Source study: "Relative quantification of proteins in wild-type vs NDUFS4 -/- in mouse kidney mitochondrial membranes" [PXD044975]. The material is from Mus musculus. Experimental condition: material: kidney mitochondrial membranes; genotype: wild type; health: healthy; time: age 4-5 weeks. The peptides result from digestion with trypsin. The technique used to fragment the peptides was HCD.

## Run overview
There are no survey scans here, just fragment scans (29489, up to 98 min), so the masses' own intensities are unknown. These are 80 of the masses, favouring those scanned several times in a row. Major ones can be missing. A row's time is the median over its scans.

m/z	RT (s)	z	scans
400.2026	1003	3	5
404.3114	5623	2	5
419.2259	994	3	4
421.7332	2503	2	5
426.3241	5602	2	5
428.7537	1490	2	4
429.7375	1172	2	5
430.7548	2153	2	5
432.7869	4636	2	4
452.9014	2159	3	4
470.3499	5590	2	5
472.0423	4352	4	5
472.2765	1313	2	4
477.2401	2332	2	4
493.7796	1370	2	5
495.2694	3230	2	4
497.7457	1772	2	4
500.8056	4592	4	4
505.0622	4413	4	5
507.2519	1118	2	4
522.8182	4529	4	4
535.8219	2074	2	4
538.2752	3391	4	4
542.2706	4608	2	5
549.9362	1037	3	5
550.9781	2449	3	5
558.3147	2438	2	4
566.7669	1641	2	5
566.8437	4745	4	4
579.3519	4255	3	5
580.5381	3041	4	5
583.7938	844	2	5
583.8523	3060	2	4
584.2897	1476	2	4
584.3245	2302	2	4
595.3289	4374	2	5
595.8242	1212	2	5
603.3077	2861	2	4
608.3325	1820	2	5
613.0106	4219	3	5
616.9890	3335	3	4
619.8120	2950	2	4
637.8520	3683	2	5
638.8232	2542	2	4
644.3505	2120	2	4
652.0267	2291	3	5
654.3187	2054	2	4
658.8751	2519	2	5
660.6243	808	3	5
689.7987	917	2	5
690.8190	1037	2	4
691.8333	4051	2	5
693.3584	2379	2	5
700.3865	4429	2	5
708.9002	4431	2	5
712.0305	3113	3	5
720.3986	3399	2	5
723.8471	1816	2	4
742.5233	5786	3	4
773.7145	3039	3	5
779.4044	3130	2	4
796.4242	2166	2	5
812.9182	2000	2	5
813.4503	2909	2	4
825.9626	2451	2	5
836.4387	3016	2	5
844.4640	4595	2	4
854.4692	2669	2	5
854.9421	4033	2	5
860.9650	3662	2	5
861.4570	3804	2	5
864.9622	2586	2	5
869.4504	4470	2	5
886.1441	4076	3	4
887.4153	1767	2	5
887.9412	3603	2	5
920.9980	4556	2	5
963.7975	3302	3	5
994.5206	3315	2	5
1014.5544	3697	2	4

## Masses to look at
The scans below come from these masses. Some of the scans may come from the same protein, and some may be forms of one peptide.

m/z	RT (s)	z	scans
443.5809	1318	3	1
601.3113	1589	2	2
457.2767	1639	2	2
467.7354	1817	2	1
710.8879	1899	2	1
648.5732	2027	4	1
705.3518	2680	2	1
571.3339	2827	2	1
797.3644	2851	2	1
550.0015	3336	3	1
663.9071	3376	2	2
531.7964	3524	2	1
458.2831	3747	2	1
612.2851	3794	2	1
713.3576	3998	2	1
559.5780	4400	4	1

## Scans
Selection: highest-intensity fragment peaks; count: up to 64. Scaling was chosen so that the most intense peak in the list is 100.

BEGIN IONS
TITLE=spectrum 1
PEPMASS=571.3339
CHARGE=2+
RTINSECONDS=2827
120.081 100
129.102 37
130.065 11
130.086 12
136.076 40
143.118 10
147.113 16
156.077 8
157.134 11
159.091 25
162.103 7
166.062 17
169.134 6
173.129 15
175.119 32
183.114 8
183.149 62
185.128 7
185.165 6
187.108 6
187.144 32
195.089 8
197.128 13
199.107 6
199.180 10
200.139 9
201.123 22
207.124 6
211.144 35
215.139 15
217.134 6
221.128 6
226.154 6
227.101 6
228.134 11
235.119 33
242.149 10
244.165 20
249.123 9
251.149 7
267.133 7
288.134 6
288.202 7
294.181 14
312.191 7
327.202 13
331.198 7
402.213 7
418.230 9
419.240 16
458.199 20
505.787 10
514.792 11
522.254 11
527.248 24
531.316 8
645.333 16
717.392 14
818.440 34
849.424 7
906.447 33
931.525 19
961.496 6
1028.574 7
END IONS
Peak labels: 147.113 -> y(1) +K, 244.165 -> y(2) +P, 331.198 -> y(3) +S, 418.230 -> y(4) +S, 531.316 -> y(5) +L, 717.392 -> y(6) +W, 818.440 -> y(7) +T, 931.525 -> y(8) +L, 1028.574 -> y(9) +P, 514.792 -> y(9) 2+, 211.144 -> b(2) +LP, 129.102 -> y(1)-H2O, 130.086 -> y(1)-NH3, 226.154 -> y(2)-H2O, 505.787 -> y(9)-H2O 2+, 183.149 -> a(2), 294.181 -> internal-PLT-H2O, 312.191 -> internal-PLT, 159.091 -> immonium W
Potential peptides:
* LPLTWLSSPK, 99%
Source protein: NADH-ubiquinone oxidoreductase chain 4 (Mtnd4, P03911)

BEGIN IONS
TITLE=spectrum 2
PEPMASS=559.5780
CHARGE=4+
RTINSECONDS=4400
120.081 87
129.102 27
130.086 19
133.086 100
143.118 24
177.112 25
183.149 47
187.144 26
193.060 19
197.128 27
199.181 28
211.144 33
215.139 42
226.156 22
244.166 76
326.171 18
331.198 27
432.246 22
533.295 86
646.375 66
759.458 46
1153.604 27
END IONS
Peak labels: 244.166 -> y(2) +PK, 331.198 -> y(3) +S, 432.246 -> y(4) +T, 533.295 -> y(5) +T, 646.375 -> y(6) +L, 759.458 -> y(7) +L, 1153.604 -> b(10), 129.102 -> y(1)-H2O, 130.086 -> y(1)-NH3, 226.156 -> y(2)-H2O, 326.171 -> b(3)-H2O, 215.139 -> a(2), 183.149 -> internal-IP-CO, 211.144 -> internal-IP
Potential peptides:
* ELTLMALHMIPLILLTTSPK, 90%
Source protein: NADH-ubiquinone oxidoreductase chain 4 (Mtnd4, P03911)

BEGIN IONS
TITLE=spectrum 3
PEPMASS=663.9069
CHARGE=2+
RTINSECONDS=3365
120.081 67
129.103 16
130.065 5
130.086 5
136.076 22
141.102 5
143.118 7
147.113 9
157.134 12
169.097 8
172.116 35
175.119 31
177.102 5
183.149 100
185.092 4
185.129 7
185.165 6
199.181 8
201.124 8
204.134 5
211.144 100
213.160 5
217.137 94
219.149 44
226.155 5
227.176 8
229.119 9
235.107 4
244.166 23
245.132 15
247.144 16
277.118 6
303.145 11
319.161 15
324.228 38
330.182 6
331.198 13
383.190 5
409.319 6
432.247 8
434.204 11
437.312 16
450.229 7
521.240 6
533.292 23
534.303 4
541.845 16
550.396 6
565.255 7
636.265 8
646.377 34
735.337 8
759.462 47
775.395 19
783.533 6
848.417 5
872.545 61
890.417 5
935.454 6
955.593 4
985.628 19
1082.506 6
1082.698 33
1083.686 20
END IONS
Compared with scan 2, the neutral mass is about 908.48 Da lighter. Recurring here: that scan's y(2), y(3), y(4), y(5), y(6) and y(7).
Peak labels: 147.113 -> y(1) +K, 244.166 -> y(2) +P, 331.198 -> y(3) +S, 432.247 -> y(4) +T, 533.292 -> y(5) +T, 646.377 -> y(6) +L, 759.462 -> y(7) +L, 872.545 -> y(8) +I, 985.628 -> y(9) +L, 541.845 -> y(10) 2+ +P, 245.132 -> b(2) +MI, 129.103 -> y(1)-H2O, 130.086 -> y(1)-NH3, 226.155 -> y(2)-H2O, 217.137 -> a(2), 324.228 -> internal-IPL, 437.312 -> internal-IPLI, 550.396 -> internal-PLILL
Potential peptides:
* MIPLILLTTSPK, 99%
Source protein: NADH-ubiquinone oxidoreductase chain 4 (Mtnd4, P03911)

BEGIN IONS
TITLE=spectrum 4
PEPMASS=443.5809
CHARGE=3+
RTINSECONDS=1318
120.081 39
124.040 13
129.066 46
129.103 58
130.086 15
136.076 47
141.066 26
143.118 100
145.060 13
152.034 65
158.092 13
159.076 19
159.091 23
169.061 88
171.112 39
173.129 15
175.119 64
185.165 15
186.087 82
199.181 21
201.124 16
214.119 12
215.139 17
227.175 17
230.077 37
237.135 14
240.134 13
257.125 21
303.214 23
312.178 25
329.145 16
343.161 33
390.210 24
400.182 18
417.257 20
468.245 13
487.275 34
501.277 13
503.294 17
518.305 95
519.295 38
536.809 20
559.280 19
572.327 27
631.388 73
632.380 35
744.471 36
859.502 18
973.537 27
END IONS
Peak labels: 303.214 -> y(2) +RK, 417.257 -> y(3) +N, 518.305 -> y(4) +T, 631.388 -> y(5) +I, 744.471 -> y(6) +L, 859.502 -> y(7) +D, 973.537 -> y(8) +N, 487.275 -> y(8) 2+, 536.809 -> y(9) 2+ +V, 572.327 -> y(10) 2+ +A, 186.087 -> b(2) +GQ, 257.125 -> b(3) +A, 129.103 -> y(1)-H2O, 130.086 -> y(1)-NH3, 501.277 -> y(4)-NH3, 169.061 -> b(2)-NH3, 158.092 -> a(2), 329.145 -> internal-VND, 343.161 -> internal-NDL, 400.182 -> internal-AVND
Potential peptides:
* GQAVNDLITNRK, 99%
Source protein: Carboxylesterase 1F (Ces1f, Q91WU0)

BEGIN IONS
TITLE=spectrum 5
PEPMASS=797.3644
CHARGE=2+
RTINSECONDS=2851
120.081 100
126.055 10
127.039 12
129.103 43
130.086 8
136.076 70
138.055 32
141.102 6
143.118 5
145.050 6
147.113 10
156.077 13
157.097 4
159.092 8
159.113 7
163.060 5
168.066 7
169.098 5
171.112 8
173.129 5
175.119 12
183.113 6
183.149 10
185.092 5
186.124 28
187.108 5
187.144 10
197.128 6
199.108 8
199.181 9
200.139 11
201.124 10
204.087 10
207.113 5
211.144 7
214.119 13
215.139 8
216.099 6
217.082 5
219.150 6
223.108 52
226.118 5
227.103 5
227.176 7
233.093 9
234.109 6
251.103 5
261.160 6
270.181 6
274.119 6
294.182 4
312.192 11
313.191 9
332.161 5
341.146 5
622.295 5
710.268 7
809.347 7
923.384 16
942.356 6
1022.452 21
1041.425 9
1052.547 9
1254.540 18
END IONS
Peak labels: 223.108 -> y(2) +FG, 214.119 -> b(2) +NV, 313.191 -> b(3) +V, 622.295 -> b(6) +GDH, 923.384 -> b(9) +ADD, 1022.452 -> b(10) +V, 1254.540 -> b(12)-H2O, 186.124 -> a(2), 129.103 -> internal-VG-CO, 157.097 -> internal-VG, 159.113 -> internal-SV-CO, 169.098 -> internal-SV-H2O, 187.108 -> internal-SV, 233.093 -> internal-YS-H2O, 251.103 -> internal-YS, 120.081 -> immonium F, 136.076 -> immonium Y
Potential peptides:
* NVVGDHADDVYSVFG, 80%
Source protein: Carboxylesterase 1F (Ces1f, Q91WU0), if the peptide is right

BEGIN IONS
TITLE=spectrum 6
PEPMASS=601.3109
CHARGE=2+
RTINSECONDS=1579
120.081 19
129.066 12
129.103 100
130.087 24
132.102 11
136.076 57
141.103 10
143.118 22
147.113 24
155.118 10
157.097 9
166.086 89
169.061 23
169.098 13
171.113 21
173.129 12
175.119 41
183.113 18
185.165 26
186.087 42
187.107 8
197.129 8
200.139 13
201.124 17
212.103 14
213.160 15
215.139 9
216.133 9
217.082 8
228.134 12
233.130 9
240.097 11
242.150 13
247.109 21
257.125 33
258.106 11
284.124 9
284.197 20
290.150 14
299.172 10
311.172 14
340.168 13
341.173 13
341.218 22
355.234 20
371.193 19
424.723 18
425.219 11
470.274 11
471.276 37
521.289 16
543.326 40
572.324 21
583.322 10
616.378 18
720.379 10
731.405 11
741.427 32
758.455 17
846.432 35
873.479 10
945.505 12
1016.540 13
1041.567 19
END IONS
Against scan 4, the neutral mass is about 127.11 Da lighter. The peaks in common include scan 4's b(2) and b(3). Moved by the same mass: scan 4's y(8) to 846.432 (y(7) here).
Peak labels: 175.119 -> y(1) +R, 616.378 -> y(5), 731.405 -> y(6) +D, 846.432 -> y(7) +N(deam), 945.505 -> y(8) +V, 1016.540 -> y(9) +A, 186.087 -> b(2) +GQ, 257.125 -> b(3) +A, 169.061 -> b(2)-NH3, 240.097 -> b(3)-NH3
Potential peptides:
* GQAVN(deam)DLITNR, 98%
Source protein: Carboxylesterase 1F (Ces1f, Q91WU0)

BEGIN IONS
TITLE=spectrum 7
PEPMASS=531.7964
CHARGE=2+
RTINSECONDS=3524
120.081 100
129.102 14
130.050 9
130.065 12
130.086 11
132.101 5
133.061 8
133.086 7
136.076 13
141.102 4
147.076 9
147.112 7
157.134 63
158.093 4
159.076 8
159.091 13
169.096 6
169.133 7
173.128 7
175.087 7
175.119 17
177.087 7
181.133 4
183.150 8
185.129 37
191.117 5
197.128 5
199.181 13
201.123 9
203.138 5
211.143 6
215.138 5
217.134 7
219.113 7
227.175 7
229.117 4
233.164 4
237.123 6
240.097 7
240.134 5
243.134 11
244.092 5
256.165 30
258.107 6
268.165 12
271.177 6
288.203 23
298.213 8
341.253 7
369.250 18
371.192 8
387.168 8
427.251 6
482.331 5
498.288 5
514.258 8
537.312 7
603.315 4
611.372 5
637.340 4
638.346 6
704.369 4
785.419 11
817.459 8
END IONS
Peak labels: 177.087 -> y(2) +AS, 185.129 -> b(2) +AI, 256.165 -> b(3) +A, 369.250 -> b(4) +L, 482.331 -> b(5) +L, 611.372 -> b(6) +E, 159.076 -> y(2)-H2O, 157.134 -> a(2), 341.253 -> a(4), 298.213 -> internal-IAL, 371.192 -> internal-LEQ, 120.081 -> immonium F
Potential peptides:
* AIALLEQFAS, 99%
Source protein: Carboxylesterase 1F (Ces1f, Q91WU0)

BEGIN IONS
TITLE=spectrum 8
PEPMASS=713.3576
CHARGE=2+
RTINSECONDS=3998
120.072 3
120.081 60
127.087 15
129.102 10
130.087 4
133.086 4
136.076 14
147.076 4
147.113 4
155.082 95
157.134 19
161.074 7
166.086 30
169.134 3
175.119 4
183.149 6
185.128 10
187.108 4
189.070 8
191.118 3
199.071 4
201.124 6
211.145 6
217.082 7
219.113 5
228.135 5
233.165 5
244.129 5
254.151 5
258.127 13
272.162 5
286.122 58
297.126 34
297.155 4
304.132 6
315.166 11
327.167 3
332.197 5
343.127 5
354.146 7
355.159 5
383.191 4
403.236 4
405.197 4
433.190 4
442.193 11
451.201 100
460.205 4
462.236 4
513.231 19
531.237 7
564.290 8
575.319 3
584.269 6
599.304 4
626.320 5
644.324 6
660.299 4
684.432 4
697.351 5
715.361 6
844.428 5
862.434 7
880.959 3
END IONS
Peak labels: 166.086 -> y(1) +F, 297.126 -> y(2) +M, 354.146 -> y(3) +G, 451.201 -> y(4) +P, 564.290 -> y(5) +I, 185.128 -> b(2) +AI, 272.162 -> b(3) +S, 644.324 -> b(7), 715.361 -> b(8) +A, 862.434 -> b(9) +F, 433.190 -> y(4)-H2O, 254.151 -> b(3)-H2O, 383.191 -> b(4)-H2O, 626.320 -> b(7)-H2O, 697.351 -> b(8)-H2O, 844.428 -> b(9)-H2O, 157.134 -> a(2), 127.087 -> internal-PG-CO, 155.082 -> internal-PG, 161.074 -> internal-GM-CO, 183.149 -> internal-IP-CO, 189.070 -> internal-GM, 191.118 -> internal-AF-CO, 199.071 -> internal-SE-H2O, 201.124 -> internal-IS, 211.145 -> internal-IP, 217.082 -> internal-SE, 219.113 -> internal-AF, 228.135 -> internal-GVA, 244.129 -> internal-SGV, 286.122 -> internal-PGM, 315.166 -> internal-SGVA, 332.197 -> internal-AFI, 120.081 -> immonium F
Potential peptides:
* AISESGVAFIPGMF, 99%
Source protein: Carboxylesterase 1F (Ces1f, Q91WU0)

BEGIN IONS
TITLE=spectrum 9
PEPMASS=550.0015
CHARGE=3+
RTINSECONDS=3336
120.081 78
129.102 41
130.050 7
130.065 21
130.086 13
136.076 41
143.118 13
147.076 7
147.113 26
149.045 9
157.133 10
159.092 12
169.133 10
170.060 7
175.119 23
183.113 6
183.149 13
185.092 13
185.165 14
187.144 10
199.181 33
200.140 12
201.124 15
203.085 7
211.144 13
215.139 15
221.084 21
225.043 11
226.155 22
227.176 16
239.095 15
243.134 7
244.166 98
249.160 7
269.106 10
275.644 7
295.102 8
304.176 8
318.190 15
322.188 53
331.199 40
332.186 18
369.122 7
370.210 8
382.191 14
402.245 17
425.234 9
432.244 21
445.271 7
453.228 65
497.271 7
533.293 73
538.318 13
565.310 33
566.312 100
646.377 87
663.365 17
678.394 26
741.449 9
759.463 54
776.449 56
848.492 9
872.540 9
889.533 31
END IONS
Relative to scan 3, the neutral mass is about 321.18 Da heavier. The peaks in common include that scan's y(1), y(2), y(3), y(4), y(5), y(6), y(7) and y(8). Shifted by that mass: scan 3's b(2) to 566.312 (b(5) here).
Peak labels: 147.113 -> y(1) +K, 244.166 -> y(2) +P, 331.199 -> y(3) +S, 432.244 -> y(4) +T, 533.293 -> y(5) +T, 646.377 -> y(6) +L, 759.463 -> y(7) +L, 872.540 -> y(8) +I, 322.188 -> b(3) +ALH, 453.228 -> b(4) +M, 566.312 -> b(5) +I, 663.365 -> b(6) +P, 332.186 -> b(6) 2+, 776.449 -> b(7) +L, 889.533 -> b(8) +I, 445.271 -> b(8) 2+, 129.102 -> y(1)-H2O, 130.086 -> y(1)-NH3, 226.155 -> y(2)-H2O, 741.449 -> y(7)-H2O, 304.176 -> b(3)-H2O, 157.133 -> a(2), 425.234 -> a(4), 538.318 -> a(5), 183.149 -> internal-IP-CO, 185.092 -> internal-SP, 187.144 -> internal-LT-CO, 199.181 -> internal-LI-CO, 211.144 -> internal-IP, 215.139 -> internal-LT, 227.176 -> internal-LI, 269.106 -> internal-HM, 382.191 -> internal-LHM
Potential peptides:
* ALHMIPLILLTTSPK, 99%
Source protein: NADH-ubiquinone oxidoreductase chain 4 (Mtnd4, P03911)

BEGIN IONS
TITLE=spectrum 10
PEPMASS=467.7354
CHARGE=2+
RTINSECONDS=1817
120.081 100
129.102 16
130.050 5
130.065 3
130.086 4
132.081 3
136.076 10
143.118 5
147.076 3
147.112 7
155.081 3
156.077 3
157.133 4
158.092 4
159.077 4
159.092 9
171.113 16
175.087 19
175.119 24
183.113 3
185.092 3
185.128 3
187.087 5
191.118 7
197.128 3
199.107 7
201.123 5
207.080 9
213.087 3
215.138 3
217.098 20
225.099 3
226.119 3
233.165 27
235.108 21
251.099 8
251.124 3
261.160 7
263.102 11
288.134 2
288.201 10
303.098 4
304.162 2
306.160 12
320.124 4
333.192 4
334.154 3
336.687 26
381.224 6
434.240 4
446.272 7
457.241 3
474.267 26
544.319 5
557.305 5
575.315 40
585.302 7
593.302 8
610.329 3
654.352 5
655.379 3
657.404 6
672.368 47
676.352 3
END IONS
Peak labels: 175.119 -> y(1) +R, 304.162 -> y(2) +E, 474.267 -> y(4) +GL, 575.315 -> y(5) +T, 672.368 -> y(6) +P, 336.687 -> y(6) 2+, 263.102 -> b(2) +FD, 158.092 -> y(1)-NH3, 457.241 -> y(4)-NH3, 557.305 -> y(5)-H2O, 654.352 -> y(6)-H2O, 235.108 -> a(2), 143.118 -> internal-GL-CO, 159.077 -> internal-TG, 171.113 -> internal-GL, 185.092 -> internal-DP-CO, 199.107 -> internal-PT, 213.087 -> internal-DP, 120.081 -> immonium F
Potential peptides:
* FDPTGLER, 98%
Source protein: ATPase family AAA domain-containing protein 3A (Atad3a, Q925I1)

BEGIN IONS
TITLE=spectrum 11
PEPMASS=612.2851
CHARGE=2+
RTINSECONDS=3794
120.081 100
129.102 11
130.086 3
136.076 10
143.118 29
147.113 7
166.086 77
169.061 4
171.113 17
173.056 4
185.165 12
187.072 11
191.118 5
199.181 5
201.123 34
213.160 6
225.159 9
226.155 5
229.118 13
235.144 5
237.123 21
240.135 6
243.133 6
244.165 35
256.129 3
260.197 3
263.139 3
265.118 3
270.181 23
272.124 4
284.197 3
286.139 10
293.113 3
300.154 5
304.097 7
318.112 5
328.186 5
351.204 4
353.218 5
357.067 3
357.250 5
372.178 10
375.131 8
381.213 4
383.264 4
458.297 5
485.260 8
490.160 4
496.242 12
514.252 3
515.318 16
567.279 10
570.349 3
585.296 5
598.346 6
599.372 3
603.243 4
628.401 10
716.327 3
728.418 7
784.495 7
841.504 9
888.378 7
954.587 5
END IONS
Peak labels: 166.086 -> y(1) +F, 237.123 -> y(2) +A, 187.072 -> b(2) +EG, 286.139 -> b(3) +V, 514.252 -> b(5) +LD, 585.296 -> b(6) +A, 716.327 -> b(7) +M, 888.378 -> b(9) +GD, 169.061 -> b(2)-H2O, 381.213 -> b(4)-H2O, 496.242 -> b(5)-H2O, 567.279 -> b(6)-H2O, 270.181 -> internal-GVL, 272.124 -> internal-GDV, 300.154 -> internal-LDA, 304.097 -> internal-MGD, 318.112 -> internal-DAM, 328.186 -> internal-VLD, 375.131 -> internal-DAMG, 120.081 -> immonium F
Potential peptides:
* EGVLDAMGDVAF, 99%
Source protein: Carboxylesterase 1F (Ces1f, Q91WU0)

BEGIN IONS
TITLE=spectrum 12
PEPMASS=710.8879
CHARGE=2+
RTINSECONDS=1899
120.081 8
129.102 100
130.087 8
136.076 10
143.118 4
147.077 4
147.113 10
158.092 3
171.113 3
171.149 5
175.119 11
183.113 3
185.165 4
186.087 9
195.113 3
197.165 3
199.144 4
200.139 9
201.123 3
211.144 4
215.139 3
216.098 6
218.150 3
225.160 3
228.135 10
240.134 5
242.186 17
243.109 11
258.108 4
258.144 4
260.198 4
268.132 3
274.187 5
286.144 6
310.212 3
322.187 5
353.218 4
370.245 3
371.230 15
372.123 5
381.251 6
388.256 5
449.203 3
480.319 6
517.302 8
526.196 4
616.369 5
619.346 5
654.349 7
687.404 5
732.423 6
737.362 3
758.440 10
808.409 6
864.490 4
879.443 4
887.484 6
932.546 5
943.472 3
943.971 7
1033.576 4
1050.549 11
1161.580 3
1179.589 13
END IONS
Peak labels: 147.113 -> y(1) +K, 260.198 -> y(2) +L, 388.256 -> y(3) +Q, 517.302 -> y(4) +E, 616.369 -> y(5) +V, 687.404 -> y(6) +A, 758.440 -> y(7) +A, 887.484 -> y(8) +E, 1050.549 -> y(9) +Y, 1179.589 -> y(10) +E, 654.349 -> y(11) 2+ +K, 242.186 -> b(2) +LK, 371.230 -> b(3) +E, 1161.580 -> b(10), 129.102 -> y(1)-H2O, 130.087 -> y(1)-NH3, 370.245 -> y(3)-H2O, 225.160 -> b(2)-NH3, 353.218 -> b(3)-H2O, 136.076 -> immonium Y
Potential peptides:
* LKEYEAAVEQLK, 99%
Source protein: ATPase family AAA domain-containing protein 3A (Atad3a, Q925I1)

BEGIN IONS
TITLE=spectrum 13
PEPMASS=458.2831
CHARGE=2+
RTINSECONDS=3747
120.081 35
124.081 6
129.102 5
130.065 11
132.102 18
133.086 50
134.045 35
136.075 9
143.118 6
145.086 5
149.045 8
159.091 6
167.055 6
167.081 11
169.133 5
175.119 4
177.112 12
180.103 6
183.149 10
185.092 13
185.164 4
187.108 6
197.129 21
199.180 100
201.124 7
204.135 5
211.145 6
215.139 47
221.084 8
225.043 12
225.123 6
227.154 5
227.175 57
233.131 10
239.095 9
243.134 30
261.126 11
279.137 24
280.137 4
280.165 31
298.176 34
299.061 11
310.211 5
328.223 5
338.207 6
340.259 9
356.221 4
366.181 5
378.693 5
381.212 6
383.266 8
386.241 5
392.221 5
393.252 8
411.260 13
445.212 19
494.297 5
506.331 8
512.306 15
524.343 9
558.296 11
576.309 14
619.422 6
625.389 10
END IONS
Peak labels: 132.102 -> y(1) +L, 279.137 -> y(2) +M(ox), 392.221 -> y(3) +L, 576.309 -> y(5) +PS, 227.175 -> b(2) +II, 340.259 -> b(3) +L, 524.343 -> b(5) +PS, 215.139 -> y(2)-CH4SO, 261.126 -> y(2)-H2O, 328.223 -> y(3)-CH4SO, 512.306 -> y(5)-CH4SO, 558.296 -> y(5)-H2O, 625.389 -> y(6)-CH4SO, 506.331 -> b(5)-H2O, 619.422 -> b(6)-H2O, 199.180 -> a(2), 280.165 -> internal-LPS-H2O, 298.176 -> internal-LPS, 411.260 -> internal-ILPS, 445.212 -> internal-PSLM(ox)
Potential peptides:
* IILPSLM(ox)L, 90%
* IIIPSLM(ox)L, 5%
These differ only by I and L, which have the same mass.
Source protein: NADH-ubiquinone oxidoreductase chain 4 (Mtnd4, P03911)

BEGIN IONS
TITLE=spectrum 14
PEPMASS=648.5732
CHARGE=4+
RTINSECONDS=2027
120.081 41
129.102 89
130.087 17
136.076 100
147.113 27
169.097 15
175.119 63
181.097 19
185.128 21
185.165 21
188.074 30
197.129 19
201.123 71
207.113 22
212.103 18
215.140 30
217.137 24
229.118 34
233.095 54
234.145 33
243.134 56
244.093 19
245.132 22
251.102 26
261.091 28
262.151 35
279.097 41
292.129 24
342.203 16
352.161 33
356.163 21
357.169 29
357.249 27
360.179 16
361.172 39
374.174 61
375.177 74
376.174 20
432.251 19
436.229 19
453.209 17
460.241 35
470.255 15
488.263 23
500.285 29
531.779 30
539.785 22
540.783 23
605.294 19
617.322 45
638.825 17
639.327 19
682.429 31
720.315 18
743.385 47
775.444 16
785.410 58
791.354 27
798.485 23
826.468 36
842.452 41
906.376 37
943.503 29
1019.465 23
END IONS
Peak labels: no assignments
Potential peptides: unidentified

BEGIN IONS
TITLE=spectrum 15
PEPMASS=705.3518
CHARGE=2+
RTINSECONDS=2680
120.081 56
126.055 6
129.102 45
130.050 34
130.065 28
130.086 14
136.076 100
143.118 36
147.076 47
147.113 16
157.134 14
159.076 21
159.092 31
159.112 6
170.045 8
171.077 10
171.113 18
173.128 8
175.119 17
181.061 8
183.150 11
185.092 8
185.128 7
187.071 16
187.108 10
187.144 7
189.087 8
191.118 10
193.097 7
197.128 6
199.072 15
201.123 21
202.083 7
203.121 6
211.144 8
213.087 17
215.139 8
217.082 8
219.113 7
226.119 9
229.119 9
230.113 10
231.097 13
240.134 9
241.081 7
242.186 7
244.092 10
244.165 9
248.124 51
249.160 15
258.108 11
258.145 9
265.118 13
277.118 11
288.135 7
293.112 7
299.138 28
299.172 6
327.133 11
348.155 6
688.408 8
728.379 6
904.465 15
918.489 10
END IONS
Peak labels: 147.076 -> y(1) +Q, 248.124 -> y(2) +T, 242.186 -> b(2) +LK, 728.379 -> b(6), 130.050 -> y(1)-NH3, 230.113 -> y(2)-H2O, 231.097 -> y(2)-NH3, 120.081 -> immonium F, 159.092 -> immonium W
Potential peptides:
* LKEEEVTFWTQ, 65%
Source protein: Carboxylesterase 1F (Ces1f, Q91WU0), if the peptide is right

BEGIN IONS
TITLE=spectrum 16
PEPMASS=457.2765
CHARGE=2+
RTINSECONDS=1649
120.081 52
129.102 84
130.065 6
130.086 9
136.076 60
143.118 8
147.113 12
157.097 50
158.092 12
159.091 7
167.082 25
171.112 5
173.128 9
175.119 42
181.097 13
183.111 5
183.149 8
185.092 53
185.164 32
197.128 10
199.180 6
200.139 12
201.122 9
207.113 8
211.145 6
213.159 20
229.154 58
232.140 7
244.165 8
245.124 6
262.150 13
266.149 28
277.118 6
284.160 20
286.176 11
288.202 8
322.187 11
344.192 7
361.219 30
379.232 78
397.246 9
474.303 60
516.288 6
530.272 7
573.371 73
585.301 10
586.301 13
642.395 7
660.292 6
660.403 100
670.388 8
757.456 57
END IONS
Peak labels: 175.119 -> y(1) +R, 262.150 -> y(2) +S, 361.219 -> y(3) +V, 474.303 -> y(4) +I, 573.371 -> y(5) +V, 660.403 -> y(6) +S, 757.456 -> y(7) +P, 379.232 -> y(7) 2+, 157.097 -> b(2) +GV, 158.092 -> y(1)-NH3, 245.124 -> y(2)-NH3, 344.192 -> y(3)-NH3, 642.395 -> y(6)-H2O, 129.102 -> a(2), 167.082 -> internal-PS-H2O, 185.092 -> internal-PS, 185.164 -> internal-VI-CO, 197.128 -> internal-VP, 213.159 -> internal-VI, 266.149 -> internal-VPS-H2O, 284.160 -> internal-VPS, 397.246 -> internal-PSVI
Potential peptides:
* GVPSVIVSR, 99%
Source protein: Carboxylesterase 1F (Ces1f, Q91WU0) (or a close relative)

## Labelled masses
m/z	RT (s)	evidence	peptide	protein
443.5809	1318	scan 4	GQAVNDLITNRK	Ces1f
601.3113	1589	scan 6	GQAVN(deam)DLITNR	Ces1f
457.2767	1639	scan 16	GVPSVIVSR	Ces1f (or a close relative)
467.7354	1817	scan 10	FDPTGLER	Atad3a
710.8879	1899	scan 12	LKEYEAAVEQLK	Atad3a
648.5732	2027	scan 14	unassigned	-
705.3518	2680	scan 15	LKEEEVTFWTQ (uncertain)	Ces1f, if the peptide is right
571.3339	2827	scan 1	LPLTWLSSPK	Mtnd4
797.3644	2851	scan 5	NVVGDHADDVYSVFG (uncertain)	Ces1f, if the peptide is right
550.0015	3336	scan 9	ALHMIPLILLTTSPK	Mtnd4
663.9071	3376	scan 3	MIPLILLTTSPK	Mtnd4
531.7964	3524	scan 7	AIALLEQFAS	Ces1f
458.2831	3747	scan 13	IILPSLM(ox)L	Mtnd4
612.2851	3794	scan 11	EGVLDAMGDVAF	Ces1f
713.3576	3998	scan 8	AISESGVAFIPGMF	Ces1f
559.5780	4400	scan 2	ELTLMALHMIPLILLTTSPK	Mtnd4

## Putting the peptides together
- Scans 1, 2, 3, 9 and 13: 5 peptides of NADH-ubiquinone oxidoreductase chain 4 (Mtnd4, P03911). These scans cover residues 4-21 and 433-452 of its 459 residues.
- Scans 4, 6, 7, 8, 11 and 16: 6 peptides of Carboxylesterase 1F (Ces1f, Q91WU0). These scans cover residues 94-105, 243-256, 376-385 and 413-433 of its 561 residues. 1 of the peptides could also come from a close relative. Scans 5 and 15 may belong here too.
- Scans 10 and 12: 2 peptides of ATPase family AAA domain-containing protein 3A (Atad3a, Q925I1). These scans cover residues 49-56 and 92-103 of its 591 residues.